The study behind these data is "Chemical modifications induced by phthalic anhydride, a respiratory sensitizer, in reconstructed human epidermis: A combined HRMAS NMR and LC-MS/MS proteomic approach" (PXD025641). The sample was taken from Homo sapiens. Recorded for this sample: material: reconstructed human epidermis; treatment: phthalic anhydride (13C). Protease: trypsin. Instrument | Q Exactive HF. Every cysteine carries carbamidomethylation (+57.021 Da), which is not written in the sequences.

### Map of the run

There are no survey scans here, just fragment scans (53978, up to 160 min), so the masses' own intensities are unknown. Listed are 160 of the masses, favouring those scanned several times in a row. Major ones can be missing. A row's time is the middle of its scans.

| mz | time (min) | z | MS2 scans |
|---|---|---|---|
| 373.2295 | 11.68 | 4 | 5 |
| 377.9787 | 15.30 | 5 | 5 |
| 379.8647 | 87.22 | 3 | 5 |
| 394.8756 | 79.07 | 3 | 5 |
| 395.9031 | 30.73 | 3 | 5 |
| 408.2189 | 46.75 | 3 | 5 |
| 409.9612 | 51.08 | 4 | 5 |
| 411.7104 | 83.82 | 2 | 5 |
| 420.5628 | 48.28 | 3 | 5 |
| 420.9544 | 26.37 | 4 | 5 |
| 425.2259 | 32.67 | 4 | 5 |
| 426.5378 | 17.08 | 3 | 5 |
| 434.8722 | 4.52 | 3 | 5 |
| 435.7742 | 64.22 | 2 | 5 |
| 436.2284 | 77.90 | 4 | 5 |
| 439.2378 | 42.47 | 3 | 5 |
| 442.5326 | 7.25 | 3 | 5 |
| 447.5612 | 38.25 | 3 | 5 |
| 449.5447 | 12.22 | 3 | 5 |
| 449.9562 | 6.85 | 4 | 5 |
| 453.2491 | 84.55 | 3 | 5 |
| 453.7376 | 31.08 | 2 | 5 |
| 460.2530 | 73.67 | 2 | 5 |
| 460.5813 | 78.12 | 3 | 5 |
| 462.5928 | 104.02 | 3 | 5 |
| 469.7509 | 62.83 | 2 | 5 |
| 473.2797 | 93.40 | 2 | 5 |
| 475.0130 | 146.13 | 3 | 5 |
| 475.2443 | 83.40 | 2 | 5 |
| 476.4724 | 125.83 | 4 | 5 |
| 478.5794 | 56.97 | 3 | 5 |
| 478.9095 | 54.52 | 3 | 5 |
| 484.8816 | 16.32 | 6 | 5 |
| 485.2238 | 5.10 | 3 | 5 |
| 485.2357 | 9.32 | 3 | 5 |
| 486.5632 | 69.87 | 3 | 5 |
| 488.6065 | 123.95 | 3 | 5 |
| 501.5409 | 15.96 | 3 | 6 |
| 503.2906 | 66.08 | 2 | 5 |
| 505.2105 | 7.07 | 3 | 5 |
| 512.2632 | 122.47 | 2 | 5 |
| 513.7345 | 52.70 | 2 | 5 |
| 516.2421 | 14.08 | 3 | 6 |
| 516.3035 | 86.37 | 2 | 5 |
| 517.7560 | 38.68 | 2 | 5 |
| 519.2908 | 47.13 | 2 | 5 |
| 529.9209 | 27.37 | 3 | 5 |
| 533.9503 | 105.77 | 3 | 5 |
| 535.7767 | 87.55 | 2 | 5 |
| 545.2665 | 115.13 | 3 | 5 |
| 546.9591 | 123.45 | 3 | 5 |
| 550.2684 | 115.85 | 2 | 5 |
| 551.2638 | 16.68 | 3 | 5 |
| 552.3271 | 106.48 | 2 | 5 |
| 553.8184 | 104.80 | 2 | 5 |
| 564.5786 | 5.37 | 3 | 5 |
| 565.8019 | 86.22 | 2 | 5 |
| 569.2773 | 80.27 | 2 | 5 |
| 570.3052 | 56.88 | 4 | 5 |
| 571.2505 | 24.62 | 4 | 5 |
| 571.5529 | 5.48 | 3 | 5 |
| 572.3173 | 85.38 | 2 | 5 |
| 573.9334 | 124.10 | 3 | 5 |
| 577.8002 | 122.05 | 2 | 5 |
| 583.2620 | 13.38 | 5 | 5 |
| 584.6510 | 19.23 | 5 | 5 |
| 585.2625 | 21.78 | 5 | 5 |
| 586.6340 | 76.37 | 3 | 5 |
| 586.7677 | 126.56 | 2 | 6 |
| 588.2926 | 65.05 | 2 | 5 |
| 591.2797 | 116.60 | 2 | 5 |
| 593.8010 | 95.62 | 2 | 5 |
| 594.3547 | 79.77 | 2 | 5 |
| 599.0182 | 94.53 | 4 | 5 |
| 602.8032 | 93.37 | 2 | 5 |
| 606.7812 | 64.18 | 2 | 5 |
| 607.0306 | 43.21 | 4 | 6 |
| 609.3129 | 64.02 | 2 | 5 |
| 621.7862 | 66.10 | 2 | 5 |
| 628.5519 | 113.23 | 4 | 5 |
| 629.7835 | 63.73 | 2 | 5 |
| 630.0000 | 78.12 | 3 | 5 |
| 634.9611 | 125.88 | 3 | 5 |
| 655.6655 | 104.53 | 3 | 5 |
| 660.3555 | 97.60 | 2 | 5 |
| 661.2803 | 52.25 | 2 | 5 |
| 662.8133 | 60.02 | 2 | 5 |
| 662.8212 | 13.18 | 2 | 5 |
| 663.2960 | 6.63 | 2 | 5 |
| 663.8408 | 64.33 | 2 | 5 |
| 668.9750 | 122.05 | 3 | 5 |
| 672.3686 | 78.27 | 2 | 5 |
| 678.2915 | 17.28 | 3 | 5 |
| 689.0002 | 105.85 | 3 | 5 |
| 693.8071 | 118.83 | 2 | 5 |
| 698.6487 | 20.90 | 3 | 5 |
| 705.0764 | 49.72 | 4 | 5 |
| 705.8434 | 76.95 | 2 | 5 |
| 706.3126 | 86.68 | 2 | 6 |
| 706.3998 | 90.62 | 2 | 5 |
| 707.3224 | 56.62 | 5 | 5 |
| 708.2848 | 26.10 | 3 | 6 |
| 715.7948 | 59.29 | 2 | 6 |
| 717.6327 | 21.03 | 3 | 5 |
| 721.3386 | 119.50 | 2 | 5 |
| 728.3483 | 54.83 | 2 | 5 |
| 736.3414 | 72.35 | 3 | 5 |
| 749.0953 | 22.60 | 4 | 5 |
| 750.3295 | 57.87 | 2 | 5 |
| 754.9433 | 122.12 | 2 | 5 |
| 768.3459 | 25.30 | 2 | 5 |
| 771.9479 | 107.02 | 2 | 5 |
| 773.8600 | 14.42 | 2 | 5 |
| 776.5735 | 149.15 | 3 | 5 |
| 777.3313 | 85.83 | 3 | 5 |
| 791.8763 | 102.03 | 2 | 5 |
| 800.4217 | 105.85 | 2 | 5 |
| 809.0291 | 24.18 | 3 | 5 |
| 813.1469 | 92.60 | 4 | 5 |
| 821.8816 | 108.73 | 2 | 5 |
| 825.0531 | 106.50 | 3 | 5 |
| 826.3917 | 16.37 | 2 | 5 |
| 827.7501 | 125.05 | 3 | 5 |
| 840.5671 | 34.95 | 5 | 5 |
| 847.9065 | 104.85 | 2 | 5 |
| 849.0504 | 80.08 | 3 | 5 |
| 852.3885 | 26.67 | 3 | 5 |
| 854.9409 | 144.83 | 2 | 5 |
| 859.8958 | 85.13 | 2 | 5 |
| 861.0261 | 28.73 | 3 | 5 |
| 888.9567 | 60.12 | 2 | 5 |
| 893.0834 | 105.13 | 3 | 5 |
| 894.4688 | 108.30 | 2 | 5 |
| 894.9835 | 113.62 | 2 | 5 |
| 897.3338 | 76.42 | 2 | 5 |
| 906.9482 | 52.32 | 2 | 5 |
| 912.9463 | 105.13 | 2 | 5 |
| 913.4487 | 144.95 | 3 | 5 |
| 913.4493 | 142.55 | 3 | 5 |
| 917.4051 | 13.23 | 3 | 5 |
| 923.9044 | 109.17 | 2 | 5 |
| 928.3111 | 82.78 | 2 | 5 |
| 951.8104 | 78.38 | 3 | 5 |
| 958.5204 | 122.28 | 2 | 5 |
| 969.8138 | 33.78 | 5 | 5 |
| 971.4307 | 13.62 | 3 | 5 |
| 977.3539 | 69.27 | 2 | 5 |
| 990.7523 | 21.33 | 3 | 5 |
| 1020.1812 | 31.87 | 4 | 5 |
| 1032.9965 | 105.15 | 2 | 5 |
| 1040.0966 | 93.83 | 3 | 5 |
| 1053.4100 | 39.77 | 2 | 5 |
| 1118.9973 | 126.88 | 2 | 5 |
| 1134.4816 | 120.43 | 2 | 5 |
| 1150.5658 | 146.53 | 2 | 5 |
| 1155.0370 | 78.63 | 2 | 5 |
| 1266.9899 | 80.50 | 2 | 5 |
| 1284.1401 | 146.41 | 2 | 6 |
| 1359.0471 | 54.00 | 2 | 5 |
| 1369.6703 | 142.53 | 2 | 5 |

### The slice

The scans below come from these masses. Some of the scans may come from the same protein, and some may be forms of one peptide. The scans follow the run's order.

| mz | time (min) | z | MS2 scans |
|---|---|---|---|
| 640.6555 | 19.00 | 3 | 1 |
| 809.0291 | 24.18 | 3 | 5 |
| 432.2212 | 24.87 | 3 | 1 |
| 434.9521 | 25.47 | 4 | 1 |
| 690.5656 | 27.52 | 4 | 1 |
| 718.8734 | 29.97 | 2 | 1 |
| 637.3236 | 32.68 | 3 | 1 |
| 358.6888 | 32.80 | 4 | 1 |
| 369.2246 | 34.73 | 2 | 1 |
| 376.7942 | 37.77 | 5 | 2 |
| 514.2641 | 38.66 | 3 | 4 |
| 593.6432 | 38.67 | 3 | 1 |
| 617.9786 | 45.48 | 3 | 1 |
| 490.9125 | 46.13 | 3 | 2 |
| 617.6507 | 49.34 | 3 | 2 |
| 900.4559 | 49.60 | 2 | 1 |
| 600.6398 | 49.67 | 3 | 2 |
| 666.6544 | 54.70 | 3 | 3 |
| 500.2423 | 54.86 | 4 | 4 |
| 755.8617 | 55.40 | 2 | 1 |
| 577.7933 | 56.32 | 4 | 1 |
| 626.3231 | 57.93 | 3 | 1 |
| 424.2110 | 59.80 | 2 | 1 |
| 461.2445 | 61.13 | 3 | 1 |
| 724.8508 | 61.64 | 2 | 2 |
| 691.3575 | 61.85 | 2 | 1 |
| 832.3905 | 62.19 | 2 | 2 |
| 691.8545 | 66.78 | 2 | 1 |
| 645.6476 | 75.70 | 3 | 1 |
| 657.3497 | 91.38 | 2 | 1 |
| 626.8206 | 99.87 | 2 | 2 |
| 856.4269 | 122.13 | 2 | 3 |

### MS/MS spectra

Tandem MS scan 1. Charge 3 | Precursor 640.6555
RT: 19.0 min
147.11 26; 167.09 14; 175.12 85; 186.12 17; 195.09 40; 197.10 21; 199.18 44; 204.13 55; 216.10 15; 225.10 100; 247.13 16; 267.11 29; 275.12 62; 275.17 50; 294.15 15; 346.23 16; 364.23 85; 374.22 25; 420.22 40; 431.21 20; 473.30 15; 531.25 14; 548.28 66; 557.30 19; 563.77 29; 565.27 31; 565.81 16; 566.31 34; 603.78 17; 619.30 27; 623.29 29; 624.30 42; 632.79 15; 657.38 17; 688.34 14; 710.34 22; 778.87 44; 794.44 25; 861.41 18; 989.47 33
Fragment ions: {"147.11": "y1 +K", "204.13": "y2 +G", "275.17": "y3 +A", "619.30": "y7", "861.41": "y9 +NQ", "989.47": "y11 +GA", "563.77": "y12^2 +H", "710.34": "y15^2 +GVH", "778.87": "y16^2 +H", "565.27": "y17^3 +H", "364.23": "b3 +LIH", "657.38": "b6 +HGV", "794.44": "b7 +H", "186.12": "y2-H2O", "623.29": "y13-H2O^2", "346.23": "b3-H2O", "199.18": "a2", "167.09": "int(HG-CO)", "195.09": "int(HG)", "216.10": "int(AGS)", "247.13": "int(HH-CO)", "275.12": "int(HH)", "294.15": "int(HGV)", "431.21": "int(HHGV)"}
Proposed peptide: LIHHGVHHGANQAGSEAGK
Confidence in the match: near certain

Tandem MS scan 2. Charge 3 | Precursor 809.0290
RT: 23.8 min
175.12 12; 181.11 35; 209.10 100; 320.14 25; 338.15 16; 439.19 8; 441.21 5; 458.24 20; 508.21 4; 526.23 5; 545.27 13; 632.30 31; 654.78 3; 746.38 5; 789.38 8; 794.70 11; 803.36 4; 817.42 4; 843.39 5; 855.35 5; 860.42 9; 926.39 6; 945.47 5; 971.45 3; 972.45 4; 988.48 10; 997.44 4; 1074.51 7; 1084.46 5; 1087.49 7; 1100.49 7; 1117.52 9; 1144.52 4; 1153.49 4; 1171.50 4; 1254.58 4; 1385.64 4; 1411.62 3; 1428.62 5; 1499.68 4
Fragment ions: no assignments
Proposed peptide: unassigned

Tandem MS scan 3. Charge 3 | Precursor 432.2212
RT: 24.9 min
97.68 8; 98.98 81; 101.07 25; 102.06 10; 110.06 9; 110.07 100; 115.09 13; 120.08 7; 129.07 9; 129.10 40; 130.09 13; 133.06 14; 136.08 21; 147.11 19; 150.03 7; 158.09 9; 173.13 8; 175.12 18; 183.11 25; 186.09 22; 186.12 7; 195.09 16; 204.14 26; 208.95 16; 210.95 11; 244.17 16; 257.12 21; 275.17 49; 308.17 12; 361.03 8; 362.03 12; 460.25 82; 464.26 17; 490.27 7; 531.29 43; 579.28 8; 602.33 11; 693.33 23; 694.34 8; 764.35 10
Fragment ions: {"147.11": "y1 +K", "204.14": "y2 +G", "275.17": "y3 +A", "460.25": "y5 +GQ", "531.29": "y6 +A", "602.33": "y7 +A", "308.17": "b3 +LGH", "464.26": "b5 +GV", "579.28": "b6 +N[Deamidated]", "693.33": "b7 +N", "764.35": "b8 +A", "129.10": "y1-H2O", "130.09": "y1-NH3", "186.12": "y2-H2O", "129.07": "int(AG)", "158.09": "int(NA-CO)", "186.09": "int(NA)", "195.09": "int(GH)", "257.12": "int(NAA)", "101.07": "imm. Q", "110.07": "imm. H"}
Proposed peptide: LGHGVN[Deamidated]NAAGQAGK
Confidence in the match: likely
Lower-ranked matches: LGHGVNN[Deamidated]AAGQAGK [long shot]

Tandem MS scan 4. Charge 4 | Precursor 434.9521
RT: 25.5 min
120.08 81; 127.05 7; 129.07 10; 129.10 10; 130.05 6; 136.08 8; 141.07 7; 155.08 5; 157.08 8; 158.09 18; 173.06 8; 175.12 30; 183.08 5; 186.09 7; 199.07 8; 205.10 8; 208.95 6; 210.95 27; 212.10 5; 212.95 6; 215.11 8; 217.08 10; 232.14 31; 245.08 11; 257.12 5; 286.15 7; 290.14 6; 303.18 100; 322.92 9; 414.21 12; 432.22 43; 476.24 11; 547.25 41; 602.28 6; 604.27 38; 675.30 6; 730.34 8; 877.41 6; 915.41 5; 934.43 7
Fragment ions: {"175.12": "y1 +R", "232.14": "y2 +G", "303.18": "y3 +A", "432.22": "y4 +E", "547.25": "y5 +N[Deamidated]", "604.27": "y6 +G", "675.30": "y7 +A", "205.10": "b2 +FG", "934.43": "b10", "158.09": "y1-NH3", "215.11": "y2-NH3", "286.15": "y3-NH3", "414.21": "y4-H2O", "129.07": "int(GA)", "173.06": "int(GN[Deamidated])", "186.09": "int(GQ)", "217.08": "int(N[Deamidated]E-CO)", "245.08": "int(N[Deamidated]E)", "257.12": "int(QGA)", "120.08": "imm. F"}
Proposed peptide: FGQGAHHAAGQAGN[Deamidated]EAGR
Confidence in the match: near certain

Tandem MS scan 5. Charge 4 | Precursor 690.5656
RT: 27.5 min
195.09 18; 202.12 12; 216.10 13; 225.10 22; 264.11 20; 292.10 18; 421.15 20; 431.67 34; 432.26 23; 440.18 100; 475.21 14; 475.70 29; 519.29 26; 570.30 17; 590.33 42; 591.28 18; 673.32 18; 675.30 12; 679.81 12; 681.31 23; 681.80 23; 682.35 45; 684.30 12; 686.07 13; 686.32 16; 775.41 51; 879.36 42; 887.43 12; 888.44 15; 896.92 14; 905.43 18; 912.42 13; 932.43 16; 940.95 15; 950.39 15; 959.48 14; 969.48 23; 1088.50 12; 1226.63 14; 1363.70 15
Fragment ions: {"432.26": "y4", "905.43": "y18^2", "969.48": "y19^2 +K", "950.39": "b8", "475.70": "b8^2", "896.92": "y18-NH3^2", "686.07": "p-H2O^4", "686.32": "p-H2O^4 13C"}
Proposed peptide: DSMIEN[Deamidated]MKSSQTSGTNEQSSAIVSAR
Confidence in the match: long shot

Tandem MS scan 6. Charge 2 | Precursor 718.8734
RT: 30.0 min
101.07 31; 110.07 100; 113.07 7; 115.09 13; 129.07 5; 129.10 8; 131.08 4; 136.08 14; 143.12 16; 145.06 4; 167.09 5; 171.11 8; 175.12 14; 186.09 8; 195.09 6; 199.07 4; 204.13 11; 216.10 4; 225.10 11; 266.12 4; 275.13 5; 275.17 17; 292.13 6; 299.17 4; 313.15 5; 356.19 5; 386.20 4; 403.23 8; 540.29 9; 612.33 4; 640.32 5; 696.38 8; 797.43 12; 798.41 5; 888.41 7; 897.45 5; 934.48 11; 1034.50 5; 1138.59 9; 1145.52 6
Fragment ions: {"204.13": "y2 +GK", "275.17": "y3 +A", "403.23": "y4 +Q", "540.29": "y5 +H", "696.38": "y7 +GV", "797.43": "y8 +T", "934.48": "y9 +H", "1138.59": "y11 +GF", "171.11": "b2 +AV", "299.17": "b3 +Q", "356.19": "b4 +G", "640.32": "b6 +FH", "798.41": "b8 +TG", "897.45": "b9 +V", "1034.50": "b10 +H", "129.10": "y1-H2O", "386.20": "y4-NH3", "143.12": "a2", "612.33": "a6", "129.07": "int(AG)", "186.09": "int(QG)", "266.12": "int(HQ)", "101.07": "imm. Q", "110.07": "imm. H"}
Proposed peptide: AVQGFHTGVHQAGK
Confidence in the match: near certain

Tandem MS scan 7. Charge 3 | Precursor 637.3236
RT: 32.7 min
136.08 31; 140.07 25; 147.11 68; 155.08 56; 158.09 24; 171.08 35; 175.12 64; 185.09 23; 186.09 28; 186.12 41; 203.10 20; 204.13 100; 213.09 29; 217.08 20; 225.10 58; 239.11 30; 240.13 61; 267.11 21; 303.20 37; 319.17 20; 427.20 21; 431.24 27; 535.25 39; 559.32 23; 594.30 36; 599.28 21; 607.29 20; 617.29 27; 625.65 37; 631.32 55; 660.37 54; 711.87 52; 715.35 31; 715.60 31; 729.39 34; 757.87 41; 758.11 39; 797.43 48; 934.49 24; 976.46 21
Fragment ions: {"147.11": "y1 +K", "204.13": "y2 +G", "303.20": "y3 +V", "559.32": "y6 +AGQ", "660.37": "y7 +T", "797.43": "y8 +H", "934.49": "y9 +H", "711.87": "y14^2", "186.12": "y2-H2O", "213.09": "b2-H2O", "617.29": "b5-H2O", "203.10": "a2", "631.32": "p-H2O^3"}
Proposed peptide: ETEKFGQGVHHTAGQVGK
Confidence in the match: very likely

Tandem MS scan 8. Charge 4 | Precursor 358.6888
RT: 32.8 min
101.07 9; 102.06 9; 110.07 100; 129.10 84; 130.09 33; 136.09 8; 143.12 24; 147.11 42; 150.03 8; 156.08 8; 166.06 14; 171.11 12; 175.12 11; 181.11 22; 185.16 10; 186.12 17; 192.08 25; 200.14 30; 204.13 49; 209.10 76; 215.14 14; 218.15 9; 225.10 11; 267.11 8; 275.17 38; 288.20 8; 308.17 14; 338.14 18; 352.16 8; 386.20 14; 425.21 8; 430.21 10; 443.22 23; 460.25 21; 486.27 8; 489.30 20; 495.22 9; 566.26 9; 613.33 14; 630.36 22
Fragment ions: {"147.11": "y1 +K", "204.13": "y2 +G", "275.17": "y3 +A", "460.25": "y5 +GQ", "630.36": "y7 +GI", "171.11": "b2 +VA", "308.17": "b3 +H", "430.21": "b8^2", "129.10": "y1-H2O", "130.09": "y1-NH3", "186.12": "y2-H2O", "386.20": "y4-NH3", "443.22": "y5-NH3", "613.33": "y7-NH3", "143.12": "a2", "181.11": "int(AH-CO)", "209.10": "int(AH)", "267.11": "int(HE)", "338.14": "int(AHE)", "495.22": "int(HEIN[Deamidated])", "101.07": "imm. Q", "102.06": "imm. E", "110.07": "imm. H"}
Proposed peptide: VAHEIN[Deamidated]HGIGQAGK
Confidence in the match: very likely

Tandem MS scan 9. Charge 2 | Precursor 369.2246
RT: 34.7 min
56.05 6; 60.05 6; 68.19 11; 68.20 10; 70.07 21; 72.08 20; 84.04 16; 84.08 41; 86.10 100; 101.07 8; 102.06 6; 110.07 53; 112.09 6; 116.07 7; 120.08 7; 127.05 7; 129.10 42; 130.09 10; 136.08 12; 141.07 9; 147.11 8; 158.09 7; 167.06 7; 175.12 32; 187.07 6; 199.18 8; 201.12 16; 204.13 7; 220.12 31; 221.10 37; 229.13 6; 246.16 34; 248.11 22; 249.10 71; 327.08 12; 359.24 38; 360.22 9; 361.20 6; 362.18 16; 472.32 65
Fragment ions: {"175.12": "y1 +R", "359.24": "y3 +AL", "472.32": "y4 +L", "158.09": "y1-NH3", "248.11": "b3-H2O", "361.20": "b4-H2O", "101.07": "a2", "360.22": "p-H2O^2", "86.10": "imm. L/I", "110.07": "imm. H", "112.09": "imm. R-NH3"}
Proposed peptide: GAHLALR
Confidence in the match: toss-up
Lower-ranked matches: AHGILAR [long shot]

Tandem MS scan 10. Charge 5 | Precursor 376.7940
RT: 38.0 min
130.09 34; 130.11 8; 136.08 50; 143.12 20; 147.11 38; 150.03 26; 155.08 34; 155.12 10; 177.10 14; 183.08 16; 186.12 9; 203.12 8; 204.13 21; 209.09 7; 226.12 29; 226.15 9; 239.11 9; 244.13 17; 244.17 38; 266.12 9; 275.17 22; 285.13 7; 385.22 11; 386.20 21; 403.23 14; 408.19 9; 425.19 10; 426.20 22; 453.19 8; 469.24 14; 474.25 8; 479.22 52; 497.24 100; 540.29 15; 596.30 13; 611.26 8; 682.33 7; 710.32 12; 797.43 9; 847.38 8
Against scan 6, this peptide measures about 443.20 Da heavier. The peaks in common include scan 6's y2, y3, y4, y5 and y8.
Fragment ions: {"147.11": "y1 +K", "204.13": "y2 +G", "275.17": "y3 +A", "403.23": "y4 +Q", "540.29": "y5 +H", "797.43": "y8 +TGV", "130.09": "y1-NH3", "186.12": "y2-H2O", "385.22": "y4-H2O", "386.20": "y4-NH3", "183.08": "b2-H2O", "426.20": "b4-H2O", "497.24": "b5-H2O", "596.30": "b6-H2O", "239.11": "int(HT)", "244.13": "int(DK)", "266.12": "int(HQ)", "285.13": "int(FH)"}
Proposed peptide: EADKAVQGFHTGVHQAGK
Confidence in the match: very likely

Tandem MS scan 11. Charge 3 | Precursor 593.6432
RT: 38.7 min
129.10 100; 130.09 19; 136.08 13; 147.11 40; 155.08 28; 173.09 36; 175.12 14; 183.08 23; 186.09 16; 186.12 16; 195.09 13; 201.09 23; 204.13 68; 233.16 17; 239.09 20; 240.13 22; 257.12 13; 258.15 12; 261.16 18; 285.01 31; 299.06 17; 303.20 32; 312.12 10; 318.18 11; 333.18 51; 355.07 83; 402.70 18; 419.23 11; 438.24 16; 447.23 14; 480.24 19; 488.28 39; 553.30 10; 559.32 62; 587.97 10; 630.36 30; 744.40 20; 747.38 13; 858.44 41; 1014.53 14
Fragment ions: {"147.11": "y1 +K", "204.13": "y2 +G", "303.20": "y3 +V", "488.28": "y5 +GQ", "559.32": "y6 +A", "630.36": "y7 +A", "744.40": "y8 +N", "858.44": "y9 +N", "1014.53": "y11 +GV", "201.09": "b2 +EA", "129.10": "y1-H2O", "130.09": "y1-NH3", "186.12": "y2-H2O", "183.08": "b2-H2O", "312.12": "b3-H2O", "553.30": "b5-H2O", "747.38": "b7-H2O", "402.70": "b8-H2O^2", "173.09": "a2", "186.09": "int(NA)", "195.09": "int(GH)", "240.13": "int(EK-H2O)", "257.12": "int(NAA)", "258.15": "int(EK)"}
Proposed peptide: EAEKLGHGVNNAAGQVGK
Confidence in the match: near certain

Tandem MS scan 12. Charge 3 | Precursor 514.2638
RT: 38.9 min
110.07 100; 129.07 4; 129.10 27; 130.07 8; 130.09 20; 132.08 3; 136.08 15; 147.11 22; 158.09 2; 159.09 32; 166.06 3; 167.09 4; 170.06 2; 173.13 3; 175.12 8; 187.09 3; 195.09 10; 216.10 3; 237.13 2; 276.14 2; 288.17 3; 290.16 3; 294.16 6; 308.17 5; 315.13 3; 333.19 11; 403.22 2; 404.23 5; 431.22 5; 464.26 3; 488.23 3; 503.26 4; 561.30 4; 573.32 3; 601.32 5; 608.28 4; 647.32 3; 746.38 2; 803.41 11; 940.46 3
Fragment ions: {"147.11": "y1 +K", "333.19": "y2 +W", "404.23": "y3 +A", "647.32": "y5 +NE", "746.38": "y6 +V", "803.41": "y7 +G", "940.46": "y8 +H", "308.17": "b3 +LGH", "464.26": "b5 +GV", "601.32": "b6 +H", "129.10": "y1-H2O", "130.09": "y1-NH3", "290.16": "b3-H2O", "573.32": "a6", "167.09": "int(GH-CO)", "195.09": "int(GH)", "237.13": "int(VH)", "294.16": "int(HGV)", "431.22": "int(HGVH)", "110.07": "imm. H", "159.09": "imm. W"}
Proposed peptide: LGHGVHHGVNEAWK
Confidence in the match: near certain

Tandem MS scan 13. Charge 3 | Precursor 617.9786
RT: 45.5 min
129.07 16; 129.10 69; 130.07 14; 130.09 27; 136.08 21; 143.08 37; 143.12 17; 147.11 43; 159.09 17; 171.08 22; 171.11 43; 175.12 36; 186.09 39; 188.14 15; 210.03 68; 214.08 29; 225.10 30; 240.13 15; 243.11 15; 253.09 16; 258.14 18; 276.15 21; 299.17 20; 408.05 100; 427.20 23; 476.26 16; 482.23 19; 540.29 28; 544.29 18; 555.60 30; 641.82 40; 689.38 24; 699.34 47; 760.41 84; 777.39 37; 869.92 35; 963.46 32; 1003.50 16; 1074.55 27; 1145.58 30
Fragment ions: {"147.11": "y1 +K", "276.15": "y2 +E", "689.38": "y6", "1003.50": "y9 +DQA", "1074.55": "y10 +A", "1145.58": "y11 +A", "641.82": "y12^2 +H", "699.34": "y13^2 +N[Deamidated]", "777.39": "y15^2 +GV", "869.92": "y17^2 +GQ", "171.11": "b2 +LG", "299.17": "b3 +Q", "129.10": "y1-H2O", "130.09": "y1-NH3", "258.14": "y2-H2O", "143.12": "a2", "129.07": "int(AG)", "143.08": "int(AA)", "186.09": "int(GQ)", "225.10": "int(N[Deamidated]H-CO)", "243.11": "int(GQG)", "253.09": "int(N[Deamidated]H)"}
Proposed peptide: LGQGVN[Deamidated]HAADQAGKEVEK
Confidence in the match: near certain

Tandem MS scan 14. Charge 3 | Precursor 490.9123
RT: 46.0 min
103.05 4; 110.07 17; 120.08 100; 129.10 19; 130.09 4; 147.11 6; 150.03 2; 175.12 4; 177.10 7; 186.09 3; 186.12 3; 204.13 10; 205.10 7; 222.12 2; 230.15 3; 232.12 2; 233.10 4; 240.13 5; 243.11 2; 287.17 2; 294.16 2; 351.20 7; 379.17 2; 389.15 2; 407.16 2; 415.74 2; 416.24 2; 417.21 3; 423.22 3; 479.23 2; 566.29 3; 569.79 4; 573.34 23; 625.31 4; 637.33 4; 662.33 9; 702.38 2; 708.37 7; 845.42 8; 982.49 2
Fragment ions: {"147.11": "y1 +K", "204.13": "y2 +G", "351.20": "y3 +F", "240.13": "y4^2 +Q", "566.29": "y5 +S", "637.33": "y6 +A", "708.37": "y7 +A", "845.42": "y8 +H", "423.22": "y8^2", "982.49": "y9 +H", "569.79": "y11^2 +GV", "662.33": "y13^2 +GQ", "205.10": "b2 +FG", "129.10": "y1-H2O", "130.09": "y1-NH3", "186.12": "y2-H2O", "625.31": "y12-NH3^2", "177.10": "a2", "186.09": "int(GQ)", "243.11": "int(GQG)", "294.16": "int(GVH)", "110.07": "imm. H", "120.08": "imm. F"}
Proposed peptide: FGQGVHHAASQFGK
Confidence in the match: near certain

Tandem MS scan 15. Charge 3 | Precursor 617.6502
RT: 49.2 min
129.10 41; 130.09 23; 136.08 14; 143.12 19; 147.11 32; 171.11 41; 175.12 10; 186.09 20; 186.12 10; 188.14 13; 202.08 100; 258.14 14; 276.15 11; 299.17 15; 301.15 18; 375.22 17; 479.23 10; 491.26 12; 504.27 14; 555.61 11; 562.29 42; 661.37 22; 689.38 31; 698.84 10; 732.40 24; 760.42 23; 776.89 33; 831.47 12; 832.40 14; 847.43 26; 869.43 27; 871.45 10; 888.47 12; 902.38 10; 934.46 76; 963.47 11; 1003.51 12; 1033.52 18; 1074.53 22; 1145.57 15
Against scan 13, this peptide measures about 0.99 Da lighter. Recurring here: that scan's b2, b3, y1, y2, y6, y9, y10 and y11. Moved by the same mass, divided by the ion's charge: scan 13's y13^2 to 698.84, y15^2 to 776.89, y17^2 to 869.43.
Fragment ions: {"147.11": "y1 +K", "276.15": "y2 +E", "375.22": "y3 +V", "504.27": "y4 +E", "689.38": "y6 +GK", "760.42": "y7 +A", "888.47": "y8 +Q", "1003.51": "y9 +D", "1074.53": "y10 +A", "1145.57": "y11 +A", "698.84": "y13^2 +NH", "776.89": "y15^2 +GV", "869.43": "y17^2 +GQ", "171.11": "b2 +LG", "299.17": "b3 +Q", "963.47": "b10", "129.10": "y1-H2O", "130.09": "y1-NH3", "258.14": "y2-H2O", "871.45": "y8-NH3", "832.40": "y16-NH3^2", "143.12": "a2", "186.09": "int(GQ)", "186.12": "int(GK)"}
Proposed peptide: LGQGVNHAADQAGKEVEK
Confidence in the match: near certain

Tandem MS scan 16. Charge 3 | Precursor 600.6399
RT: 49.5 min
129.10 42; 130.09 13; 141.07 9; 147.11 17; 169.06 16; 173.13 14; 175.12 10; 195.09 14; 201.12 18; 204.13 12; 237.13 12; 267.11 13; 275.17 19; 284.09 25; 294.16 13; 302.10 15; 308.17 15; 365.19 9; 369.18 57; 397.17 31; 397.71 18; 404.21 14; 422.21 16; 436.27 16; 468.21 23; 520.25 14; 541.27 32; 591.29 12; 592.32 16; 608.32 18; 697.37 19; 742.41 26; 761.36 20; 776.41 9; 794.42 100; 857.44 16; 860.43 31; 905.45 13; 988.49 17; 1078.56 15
Fragment ions: {"147.11": "y1 +K", "204.13": "y2 +G", "275.17": "y3 +A", "404.21": "y4 +E", "541.27": "y5 +H", "697.37": "y7 +GV", "794.42": "y8 +P", "397.71": "y8^2", "1078.56": "y11 +GVQ", "608.32": "y12^2 +H", "302.10": "b3 +EGD", "129.10": "y1-H2O", "130.09": "y1-NH3", "776.41": "y8-H2O", "905.45": "y9-NH3", "169.06": "b2-H2O", "284.09": "b3-H2O", "397.17": "b4-H2O", "468.21": "b5-H2O", "761.36": "b8-H2O", "860.43": "b9-H2O", "988.49": "b10-H2O", "195.09": "int(HG)", "237.13": "int(VH)", "267.11": "int(HE)", "294.16": "int(VHG)", "308.17": "int(AVH)", "365.19": "int(AVHG)", "422.21": "int(HGVQ)", "520.25": "int(PGVHE)", "591.29": "int(PGVHEA)"}
Proposed peptide: EGDIAVHGVQPGVHEAGK
Confidence in the match: near certain

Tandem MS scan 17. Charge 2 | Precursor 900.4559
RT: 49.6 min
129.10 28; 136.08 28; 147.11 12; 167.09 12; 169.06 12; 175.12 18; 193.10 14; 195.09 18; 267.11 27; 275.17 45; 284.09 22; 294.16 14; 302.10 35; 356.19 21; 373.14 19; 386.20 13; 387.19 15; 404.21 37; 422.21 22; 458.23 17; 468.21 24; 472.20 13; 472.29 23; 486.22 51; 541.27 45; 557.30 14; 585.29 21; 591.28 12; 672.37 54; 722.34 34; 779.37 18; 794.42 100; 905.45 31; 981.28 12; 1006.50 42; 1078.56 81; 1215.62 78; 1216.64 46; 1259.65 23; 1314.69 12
The same neutral mass as scan 16, in a different charge state and at about the same time. Recurring here: that scan's b3, y1, y3, y4, y5, y8 and y11.
Fragment ions: {"147.11": "y1 +K", "275.17": "y3 +AG", "404.21": "y4 +E", "541.27": "y5 +H", "794.42": "y8 +PGV", "1078.56": "y11 +GVQ", "1215.62": "y12 +H", "1314.69": "y13 +V", "302.10": "b3 +EGD", "486.22": "b5 +IA", "585.29": "b6 +V", "722.34": "b7 +H", "779.37": "b8 +G", "1006.50": "b10 +VQ", "1259.65": "b13 +PGV", "129.10": "y1-H2O", "386.20": "y4-H2O", "387.19": "y4-NH3", "905.45": "y9-NH3", "169.06": "b2-H2O", "284.09": "b3-H2O", "468.21": "b5-H2O", "458.23": "a5", "557.30": "a6", "167.09": "int(HG-CO)", "195.09": "int(HG)", "267.11": "int(HE)", "294.16": "int(VHG)", "422.21": "int(HGVQ)", "591.28": "int(PGVHEA)"}
Proposed peptide: EGDIAVHGVQPGVHEAGK
Confidence in the match: near certain

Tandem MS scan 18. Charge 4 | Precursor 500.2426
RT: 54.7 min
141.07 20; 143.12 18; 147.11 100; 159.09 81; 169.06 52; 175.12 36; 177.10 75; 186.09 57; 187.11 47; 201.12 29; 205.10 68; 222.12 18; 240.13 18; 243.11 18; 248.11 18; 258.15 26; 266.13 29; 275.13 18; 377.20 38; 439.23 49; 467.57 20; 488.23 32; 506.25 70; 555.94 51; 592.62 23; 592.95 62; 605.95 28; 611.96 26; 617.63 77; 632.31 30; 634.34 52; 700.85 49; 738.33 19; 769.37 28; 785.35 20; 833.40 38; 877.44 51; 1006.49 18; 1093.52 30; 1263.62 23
Fragment ions: {"147.11": "y1 +K", "377.20": "y3 +TE", "506.25": "y4 +E", "634.34": "y5 +K", "877.44": "y7 +GW", "439.23": "y7^2", "1006.49": "y8 +E", "1093.52": "y9 +S", "1263.62": "y11 +GL", "632.31": "y11^2", "700.85": "y12^2 +H", "467.57": "y12^3", "769.37": "y13^2 +H", "833.40": "y15^2 +GA", "555.94": "y15^3", "617.63": "y17^3 +GQ", "205.10": "b2 +FG", "258.15": "y2-H2O", "488.23": "y4-H2O", "177.10": "a2", "186.09": "int(GQ)", "201.12": "int(LS)", "243.11": "int(GQG)", "266.13": "int(GAH)", "275.13": "int(HH)", "159.09": "imm. W"}
Proposed peptide: FGQGAHHGLSEGWKETEK
Confidence in the match: near certain

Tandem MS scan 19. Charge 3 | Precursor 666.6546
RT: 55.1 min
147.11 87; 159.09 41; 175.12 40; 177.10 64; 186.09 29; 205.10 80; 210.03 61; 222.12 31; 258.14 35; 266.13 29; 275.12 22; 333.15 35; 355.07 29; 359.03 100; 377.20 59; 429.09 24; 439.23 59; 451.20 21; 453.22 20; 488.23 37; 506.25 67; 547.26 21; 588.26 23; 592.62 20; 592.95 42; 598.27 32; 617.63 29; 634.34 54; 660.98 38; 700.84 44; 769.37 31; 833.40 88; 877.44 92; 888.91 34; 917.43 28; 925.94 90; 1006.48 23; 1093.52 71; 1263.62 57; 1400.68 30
The same neutral mass as scan 18, at another charge and at about the same time. The peaks in common include scan 18's y7^2, y8, y9, y11, y12^2, y13^2, y15^2 and y17^3.
Fragment ions: {"147.11": "y1 +K", "377.20": "y3 +TE", "506.25": "y4 +E", "634.34": "y5 +K", "877.44": "y7 +GW", "439.23": "y7^2", "1006.48": "y8 +E", "1093.52": "y9 +S", "547.26": "y9^2", "1263.62": "y11 +GL", "1400.68": "y12 +H", "700.84": "y12^2", "769.37": "y13^2 +H", "833.40": "y15^2 +GA", "925.94": "y17^2 +GQ", "617.63": "y17^3", "205.10": "b2 +FG", "333.15": "b3 +Q", "598.27": "b6 +GAH", "453.22": "b9^2 +HGL", "258.14": "y2-H2O", "488.23": "y4-H2O", "888.91": "y16-NH3^2", "917.43": "b17-H2O^2", "177.10": "a2", "660.98": "p-NH3^3", "186.09": "int(GQ)", "266.13": "int(GAH)", "275.12": "int(HH)", "159.09": "imm. W"}
Proposed peptide: FGQGAHHGLSEGWKETEK
Confidence in the match: near certain

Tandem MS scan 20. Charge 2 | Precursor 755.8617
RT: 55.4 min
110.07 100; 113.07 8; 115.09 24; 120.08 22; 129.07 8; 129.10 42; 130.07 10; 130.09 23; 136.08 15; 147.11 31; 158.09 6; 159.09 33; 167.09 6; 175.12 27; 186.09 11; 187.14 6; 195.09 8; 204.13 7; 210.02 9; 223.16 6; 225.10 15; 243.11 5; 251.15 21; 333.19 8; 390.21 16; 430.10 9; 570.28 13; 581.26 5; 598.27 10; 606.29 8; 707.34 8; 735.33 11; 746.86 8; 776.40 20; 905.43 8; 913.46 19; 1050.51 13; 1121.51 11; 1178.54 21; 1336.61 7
Relative to scan 18, the neutral mass is about 487.23 Da lighter. The peaks in common include that scan's y1. Moved by the same mass: scan 18's y7 to 390.21 (y3 here), y9 to 606.29 (y5 here), y11 to 776.40 (y7 here).
Fragment ions: {"147.11": "y1 +K", "333.19": "y2 +W", "390.21": "y3 +G", "606.29": "y5 +SE", "776.40": "y7 +GL", "913.46": "y8 +H", "1050.51": "y9 +H", "598.27": "b6", "735.33": "b7 +H", "905.43": "b9 +GL", "1121.51": "b11 +SE", "1178.54": "b12 +G", "129.10": "y1-H2O", "130.09": "y1-NH3", "581.26": "b12-NH3^2", "570.28": "a6", "707.34": "a7", "746.86": "p-H2O^2", "129.07": "int(GA)", "158.09": "int(GQ-CO)", "167.09": "int(HG-CO)", "186.09": "int(GQ)", "195.09": "int(HG)", "243.11": "int(GQG)", "110.07": "imm. H", "120.08": "imm. F", "159.09": "imm. W"}
Proposed peptide: FGQGAHHGLSEGWK
Confidence in the match: near certain

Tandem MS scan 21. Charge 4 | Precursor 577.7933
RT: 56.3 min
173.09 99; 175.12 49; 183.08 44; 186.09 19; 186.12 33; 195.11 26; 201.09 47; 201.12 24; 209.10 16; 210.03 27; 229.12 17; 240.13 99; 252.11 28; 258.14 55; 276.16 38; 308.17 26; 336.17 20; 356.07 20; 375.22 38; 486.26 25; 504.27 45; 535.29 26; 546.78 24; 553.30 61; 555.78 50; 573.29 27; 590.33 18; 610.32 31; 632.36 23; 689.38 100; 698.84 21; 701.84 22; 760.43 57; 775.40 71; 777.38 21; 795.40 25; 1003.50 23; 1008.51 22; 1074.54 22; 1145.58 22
Against scan 15, this peptide measures about 457.22 Da heavier. Shared peaks include that scan's y3, y4, y6, y7, y9, y10, y11 and y13^2.
Fragment ions: {"276.16": "y2 +EK", "375.22": "y3 +V", "504.27": "y4 +E", "632.36": "y5 +K", "689.38": "y6 +G", "760.43": "y7 +A", "1003.50": "y9 +DQ", "1074.54": "y10 +A", "1145.58": "y11 +A", "573.29": "y11^2", "698.84": "y13^2 +NH", "201.09": "b2 +EA", "258.14": "y2-H2O", "486.26": "y4-H2O", "308.17": "y5-NH3^2", "183.08": "b2-H2O", "553.30": "b5-H2O", "610.32": "b6-H2O", "795.40": "b8-H2O", "1008.51": "b10-H2O", "701.84": "b14-H2O^2", "173.09": "a2", "186.09": "int(GQ)", "186.12": "int(GK)", "201.12": "int(EV-CO)", "209.10": "int(HA)", "229.12": "int(EV)", "252.11": "int(NH)"}
Proposed peptide: EAEKLGQGVNHAADQAGKEVEK
Confidence in the match: near certain

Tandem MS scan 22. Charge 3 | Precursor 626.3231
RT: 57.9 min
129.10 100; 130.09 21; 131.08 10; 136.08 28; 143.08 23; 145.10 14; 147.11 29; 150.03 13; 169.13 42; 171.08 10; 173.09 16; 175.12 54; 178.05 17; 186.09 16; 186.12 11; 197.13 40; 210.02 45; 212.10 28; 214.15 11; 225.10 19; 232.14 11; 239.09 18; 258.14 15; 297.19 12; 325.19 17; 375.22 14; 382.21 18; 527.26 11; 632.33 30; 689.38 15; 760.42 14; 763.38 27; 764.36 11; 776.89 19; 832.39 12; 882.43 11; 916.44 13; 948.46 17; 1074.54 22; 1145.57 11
Compared with scan 15, the neutral mass is about 26.02 Da heavier. The peaks in common include scan 15's y1, y3, y6, y7, y10, y11 and y15^2. Moved by the same mass: that scan's b2 to 197.13, b3 to 325.19.
Fragment ions: {"147.11": "y1 +K", "375.22": "y3 +VE", "689.38": "y6 +GKE", "760.42": "y7 +A", "1074.54": "y10 +ADQ", "1145.57": "y11 +A", "776.89": "y15^2", "197.13": "b2 +[Delta:H(2)C(2)]-LG", "325.19": "b3 +Q", "382.21": "b4 +G", "129.10": "y1-H2O", "130.09": "y1-NH3", "258.14": "y2-H2O", "169.13": "a2", "297.19": "a3"}
Proposed peptide: [Delta:H(2)C(2)]-LGQGVNHAADQAGKEVEK
Confidence in the match: very likely

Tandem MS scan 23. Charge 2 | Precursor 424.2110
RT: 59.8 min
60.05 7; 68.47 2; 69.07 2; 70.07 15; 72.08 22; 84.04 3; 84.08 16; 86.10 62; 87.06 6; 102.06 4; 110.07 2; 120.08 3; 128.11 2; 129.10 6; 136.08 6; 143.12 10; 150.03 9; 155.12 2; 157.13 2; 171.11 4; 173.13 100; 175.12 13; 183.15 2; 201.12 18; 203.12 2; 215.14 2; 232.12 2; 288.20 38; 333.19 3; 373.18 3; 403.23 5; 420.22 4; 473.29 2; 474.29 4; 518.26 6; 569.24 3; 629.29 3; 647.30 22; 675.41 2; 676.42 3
Fragment ions: {"175.12": "y1 +R", "288.20": "y2 +I", "403.23": "y3 +D", "518.26": "y4 +D", "647.30": "y5 +E", "201.12": "b2 +SL", "629.29": "y5-H2O", "60.05": "a1", "173.13": "a2", "84.04": "imm. E-H2O", "86.10": "imm. L/I", "102.06": "imm. E"}
Proposed peptide: SLEDDIR
Confidence in the match: near certain

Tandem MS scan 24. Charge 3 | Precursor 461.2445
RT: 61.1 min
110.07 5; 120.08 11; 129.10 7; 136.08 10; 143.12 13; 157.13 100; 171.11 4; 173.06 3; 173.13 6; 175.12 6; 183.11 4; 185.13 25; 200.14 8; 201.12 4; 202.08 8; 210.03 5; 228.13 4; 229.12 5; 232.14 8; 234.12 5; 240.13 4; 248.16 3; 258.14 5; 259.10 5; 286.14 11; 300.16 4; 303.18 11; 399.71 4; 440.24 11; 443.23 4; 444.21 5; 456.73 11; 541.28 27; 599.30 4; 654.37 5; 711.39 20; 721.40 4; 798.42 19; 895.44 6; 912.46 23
Fragment ions: {"175.12": "y1 +R", "232.14": "y2 +G", "303.18": "y3 +A", "440.24": "y4 +H", "541.28": "y5 +T", "654.37": "y6 +I", "711.39": "y7 +G", "798.42": "y8 +S", "399.71": "y8^2", "912.46": "y9 +N", "456.73": "y9^2", "599.30": "y12^2 +DGI", "185.13": "b2 +AL", "300.16": "b3 +D", "895.44": "y9-NH3", "157.13": "a2", "143.12": "int(GI-CO)", "171.11": "int(GI)", "173.06": "int(DG)", "200.14": "int(IN-CO)", "201.12": "int(LD-CO)", "202.08": "int(NS)", "228.13": "int(IN)", "229.12": "int(LD)", "240.13": "int(SGI-H2O)", "258.14": "int(SGI)", "259.10": "int(NSG)", "286.14": "int(LDG)", "110.07": "imm. H"}
Proposed peptide: ALDGINSGITHAGR
Confidence in the match: near certain

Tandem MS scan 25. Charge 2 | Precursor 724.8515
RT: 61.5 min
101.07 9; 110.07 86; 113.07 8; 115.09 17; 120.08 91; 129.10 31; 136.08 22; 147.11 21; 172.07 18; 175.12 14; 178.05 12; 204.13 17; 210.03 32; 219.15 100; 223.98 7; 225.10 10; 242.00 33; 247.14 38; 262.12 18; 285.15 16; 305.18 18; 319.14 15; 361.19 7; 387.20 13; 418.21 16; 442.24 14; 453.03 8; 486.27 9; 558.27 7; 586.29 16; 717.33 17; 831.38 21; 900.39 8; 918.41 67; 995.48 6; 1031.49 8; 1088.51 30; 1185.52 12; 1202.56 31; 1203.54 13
Fragment ions: {"147.11": "y1 +K", "204.13": "y2 +G", "305.18": "y3 +T", "442.24": "y4 +H", "586.29": "y6 +GS", "717.33": "y7 +M", "831.38": "y8 +N", "918.41": "y9 +S", "1031.49": "y10 +L", "1088.51": "y11 +G", "1202.56": "y12 +N", "247.14": "b2 +VF", "361.19": "b3 +N", "418.21": "b4 +G", "129.10": "y1-H2O", "900.39": "y9-H2O", "1185.52": "y12-NH3", "219.15": "a2", "172.07": "int(NG)", "225.10": "int(SH)", "262.12": "int(FN)", "285.15": "int(NGL)", "319.14": "int(FNG)", "110.07": "imm. H", "120.08": "imm. F"}
Proposed peptide: VFNGLSNMGSHTGK
Confidence in the match: near certain

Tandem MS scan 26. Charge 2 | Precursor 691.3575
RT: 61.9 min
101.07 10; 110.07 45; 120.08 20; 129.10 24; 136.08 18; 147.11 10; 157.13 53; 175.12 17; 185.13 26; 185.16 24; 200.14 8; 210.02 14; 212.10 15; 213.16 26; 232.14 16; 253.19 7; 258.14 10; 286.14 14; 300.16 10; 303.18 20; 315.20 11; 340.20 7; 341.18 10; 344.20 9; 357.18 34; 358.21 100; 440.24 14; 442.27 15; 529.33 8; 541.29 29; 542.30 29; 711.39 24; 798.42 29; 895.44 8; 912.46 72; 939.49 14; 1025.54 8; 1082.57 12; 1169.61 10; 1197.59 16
The same neutral mass as scan 24, at another charge. The peaks in common include scan 24's y1, y2, y3, y4, y5, y7, y8 and y9.
Fragment ions: {"175.12": "y1 +R", "232.14": "y2 +G", "303.18": "y3 +A", "440.24": "y4 +H", "541.29": "y5 +T", "711.39": "y7 +GI", "798.42": "y8 +S", "912.46": "y9 +N", "1082.57": "y11 +GI", "1197.59": "y12 +D", "185.13": "b2 +AL", "300.16": "b3 +D", "357.18": "b4 +G", "895.44": "y9-NH3", "157.13": "a2", "258.14": "int(SGI)", "286.14": "int(LDG)", "110.07": "imm. H"}
Proposed peptide: ALDGINSGITHAGR
Confidence in the match: very likely

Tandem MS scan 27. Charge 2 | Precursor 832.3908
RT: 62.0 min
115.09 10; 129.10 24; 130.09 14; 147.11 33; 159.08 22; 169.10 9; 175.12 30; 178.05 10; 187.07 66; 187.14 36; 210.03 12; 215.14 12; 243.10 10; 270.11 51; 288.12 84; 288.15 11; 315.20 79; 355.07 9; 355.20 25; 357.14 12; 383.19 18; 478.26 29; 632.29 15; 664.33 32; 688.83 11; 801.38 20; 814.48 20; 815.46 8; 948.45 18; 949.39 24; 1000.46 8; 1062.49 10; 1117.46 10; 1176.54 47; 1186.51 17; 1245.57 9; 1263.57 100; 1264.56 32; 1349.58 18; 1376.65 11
Fragment ions: no assignments
Proposed peptide: no confident match

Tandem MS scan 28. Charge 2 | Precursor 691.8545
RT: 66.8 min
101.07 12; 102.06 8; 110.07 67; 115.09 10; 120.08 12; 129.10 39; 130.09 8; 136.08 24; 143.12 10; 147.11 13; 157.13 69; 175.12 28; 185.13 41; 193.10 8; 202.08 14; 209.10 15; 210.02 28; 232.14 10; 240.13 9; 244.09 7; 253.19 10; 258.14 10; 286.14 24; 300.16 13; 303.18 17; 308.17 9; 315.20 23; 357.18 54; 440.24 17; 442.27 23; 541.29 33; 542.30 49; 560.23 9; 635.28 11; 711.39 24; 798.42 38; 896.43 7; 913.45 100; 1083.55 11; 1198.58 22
Against scan 24, this peptide measures about 0.98 Da heavier. Recurring here: that scan's b2, b3, y1, y2, y3, y4, y7 and y8. Shifted by that mass: scan 24's y9 to 913.45.
Fragment ions: {"175.12": "y1 +R", "232.14": "y2 +G", "303.18": "y3 +A", "440.24": "y4 +H", "711.39": "y7 +GIT", "798.42": "y8 +S", "913.45": "y9 +N[Deamidated]", "1083.55": "y11 +GI", "1198.58": "y12 +D", "185.13": "b2 +AL", "300.16": "b3 +D", "357.18": "b4 +G", "896.43": "y9-NH3", "157.13": "a2", "209.10": "int(HA)", "240.13": "int(SGI-H2O)", "258.14": "int(SGI)", "286.14": "int(LDG)", "110.07": "imm. H"}
Proposed peptide: ALDGIN[Deamidated]SGITHAGR
Confidence in the match: near certain

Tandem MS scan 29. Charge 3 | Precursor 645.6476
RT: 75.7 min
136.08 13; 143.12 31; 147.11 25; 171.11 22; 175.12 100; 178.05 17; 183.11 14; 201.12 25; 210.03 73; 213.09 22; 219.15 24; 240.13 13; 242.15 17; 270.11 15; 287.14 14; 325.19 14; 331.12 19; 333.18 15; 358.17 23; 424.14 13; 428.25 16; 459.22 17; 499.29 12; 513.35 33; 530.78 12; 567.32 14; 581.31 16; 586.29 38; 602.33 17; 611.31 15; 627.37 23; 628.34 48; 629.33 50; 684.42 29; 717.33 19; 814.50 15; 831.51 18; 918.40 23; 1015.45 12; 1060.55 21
Against scan 25, the neutral mass is about 486.23 Da heavier. The peaks in common include that scan's y1, y6, y7 and y9.
Fragment ions: {"147.11": "y1 +K", "586.29": "y6", "717.33": "y7 +M", "918.40": "y9 +SN", "567.32": "b5-H2O", "201.12": "a2"}
Proposed peptide: EVEKVFN[Deamidated]GLSNMGSHTGK
Confidence in the match: toss-up

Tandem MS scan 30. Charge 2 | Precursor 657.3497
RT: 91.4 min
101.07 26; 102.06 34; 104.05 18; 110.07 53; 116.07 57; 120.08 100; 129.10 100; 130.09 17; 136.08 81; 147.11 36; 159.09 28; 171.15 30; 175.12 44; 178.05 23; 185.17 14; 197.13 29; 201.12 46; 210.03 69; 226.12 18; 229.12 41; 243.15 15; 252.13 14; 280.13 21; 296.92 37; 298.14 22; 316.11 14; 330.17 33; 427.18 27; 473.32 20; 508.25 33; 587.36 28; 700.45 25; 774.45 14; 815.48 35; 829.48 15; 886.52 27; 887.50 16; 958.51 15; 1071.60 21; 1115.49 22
Fragment ions: no assignments
Proposed peptide: none found

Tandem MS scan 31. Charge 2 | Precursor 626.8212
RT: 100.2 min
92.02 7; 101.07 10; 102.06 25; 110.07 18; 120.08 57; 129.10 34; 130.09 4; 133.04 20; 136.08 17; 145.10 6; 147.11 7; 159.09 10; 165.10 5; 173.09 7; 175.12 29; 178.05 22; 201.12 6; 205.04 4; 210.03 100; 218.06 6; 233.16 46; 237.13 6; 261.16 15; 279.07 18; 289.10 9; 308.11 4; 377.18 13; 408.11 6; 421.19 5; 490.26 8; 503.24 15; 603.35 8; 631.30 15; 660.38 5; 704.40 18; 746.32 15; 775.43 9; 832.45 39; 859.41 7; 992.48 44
Fragment ions: {"175.12": "y1 +R", "377.18": "y3 +SD", "490.26": "y4 +I", "603.35": "y5 +L", "704.40": "y6 +T", "775.43": "y7 +A", "832.45": "y8 +G", "992.48": "y9 +C", "261.16": "b2 +LF", "421.19": "b3 +C", "233.16": "a2", "145.10": "int(AT-CO)", "173.09": "int(AT)", "201.12": "int(IS)", "218.06": "int(CG)", "289.10": "int(CGA)", "308.11": "int(FC)", "120.08": "imm. F", "133.04": "imm. C(cam)"}
Proposed peptide: LFCGATLISDR
Confidence in the match: near certain

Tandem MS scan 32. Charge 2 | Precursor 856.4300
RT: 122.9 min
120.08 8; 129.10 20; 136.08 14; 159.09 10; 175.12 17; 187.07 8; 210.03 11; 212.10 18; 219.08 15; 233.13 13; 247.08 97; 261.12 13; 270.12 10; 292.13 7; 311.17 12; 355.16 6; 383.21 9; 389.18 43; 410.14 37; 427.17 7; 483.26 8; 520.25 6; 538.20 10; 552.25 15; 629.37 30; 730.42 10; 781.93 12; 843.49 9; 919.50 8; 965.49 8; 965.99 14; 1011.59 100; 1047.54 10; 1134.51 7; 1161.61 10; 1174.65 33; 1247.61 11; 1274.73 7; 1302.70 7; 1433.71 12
Fragment ions: {"629.37": "y5", "730.42": "y6 +T", "843.49": "y7 +L", "1011.59": "y9 +PA", "1174.65": "y10 +Y", "1302.70": "y11 +Q", "781.93": "y13^2 +PY", "129.10": "y1-H2O", "355.16": "int(PEQ)", "389.18": "int(PYQ)", "483.26": "int(PEQK)", "552.25": "int(PYQY)", "136.08": "imm. Y"}
Proposed peptide: M[Oxidation]PYQYPALTPEQKK isolated at M+2
Confidence in the match: very likely

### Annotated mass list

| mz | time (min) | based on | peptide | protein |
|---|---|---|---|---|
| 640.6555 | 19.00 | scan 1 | LIHHGVHHGANQAGSEAGK | SBSN |
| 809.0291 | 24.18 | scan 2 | unknown | - |
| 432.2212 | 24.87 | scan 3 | LGHGVN[Deamidated]NAAGQAGK (site uncertain) | a variant or close relative of SBSN |
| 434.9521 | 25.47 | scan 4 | FGQGAHHAAGQAGN[Deamidated]EAGR | SBSN |
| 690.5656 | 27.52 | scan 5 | DSMIEN[Deamidated]MKSSQTSGTNEQSSAIVSAR (only a guess) | USO1, if the peptide is right |
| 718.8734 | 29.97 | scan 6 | AVQGFHTGVHQAGK | SBSN |
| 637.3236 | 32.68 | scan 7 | ETEKFGQGVHHTAGQVGK | SBSN |
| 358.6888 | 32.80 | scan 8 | VAHEIN[Deamidated]HGIGQAGK | SBSN |
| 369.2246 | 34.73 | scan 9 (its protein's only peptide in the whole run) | GAHLALR (only a guess) | MON1A, if the peptide is right (rests on one peptide) |
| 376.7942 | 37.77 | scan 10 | EADKAVQGFHTGVHQAGK | SBSN |
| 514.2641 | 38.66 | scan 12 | LGHGVHHGVNEAWK | SBSN |
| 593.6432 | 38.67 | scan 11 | EAEKLGHGVNNAAGQVGK | SBSN |
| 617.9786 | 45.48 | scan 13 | LGQGVN[Deamidated]HAADQAGKEVEK | SBSN |
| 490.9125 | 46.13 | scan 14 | FGQGVHHAASQFGK | SBSN |
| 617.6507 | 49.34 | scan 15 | LGQGVNHAADQAGKEVEK | SBSN |
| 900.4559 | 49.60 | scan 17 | EGDIAVHGVQPGVHEAGK | SBSN |
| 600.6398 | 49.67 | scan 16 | EGDIAVHGVQPGVHEAGK | SBSN |
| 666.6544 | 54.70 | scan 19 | FGQGAHHGLSEGWKETEK | SBSN |
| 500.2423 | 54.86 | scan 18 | FGQGAHHGLSEGWKETEK | SBSN |
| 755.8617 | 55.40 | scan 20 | FGQGAHHGLSEGWK | SBSN |
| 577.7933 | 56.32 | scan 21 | EAEKLGQGVNHAADQAGKEVEK | SBSN |
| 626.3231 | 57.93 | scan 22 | [Delta:H(2)C(2)]-LGQGVNHAADQAGKEVEK | SBSN |
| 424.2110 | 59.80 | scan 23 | SLEDDIR | ANXA4 |
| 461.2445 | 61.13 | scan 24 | ALDGINSGITHAGR | SBSN |
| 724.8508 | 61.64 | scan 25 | VFNGLSNMGSHTGK | SBSN |
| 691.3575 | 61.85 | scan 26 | ALDGINSGITHAGR | SBSN |
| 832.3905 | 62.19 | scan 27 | unknown | - |
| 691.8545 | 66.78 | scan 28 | ALDGIN[Deamidated]SGITHAGR | SBSN |
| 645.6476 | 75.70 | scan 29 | EVEKVFN[Deamidated]GLSNMGSHTGK (uncertain) | SBSN, if the peptide is right |
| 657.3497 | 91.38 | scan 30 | unknown | - |
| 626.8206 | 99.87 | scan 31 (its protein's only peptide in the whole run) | LFCGATLISDR | KLK9 (rests on one peptide) |
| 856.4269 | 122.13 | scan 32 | M[Oxidation]PYQYPALTPEQKK isolated at M+2 | ALDOA |

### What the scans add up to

- Scans 1, 3, 4, 6, 7, 8, 10, 11, 12, 13, 14, 15, 16, 17, 18, 19, 20, 21, 22, 24, 25, 26 and 28: 17 peptides of Suprabasin (SBSN, Q6UWP8) or of its close relatives. Scan 29 may belong here too.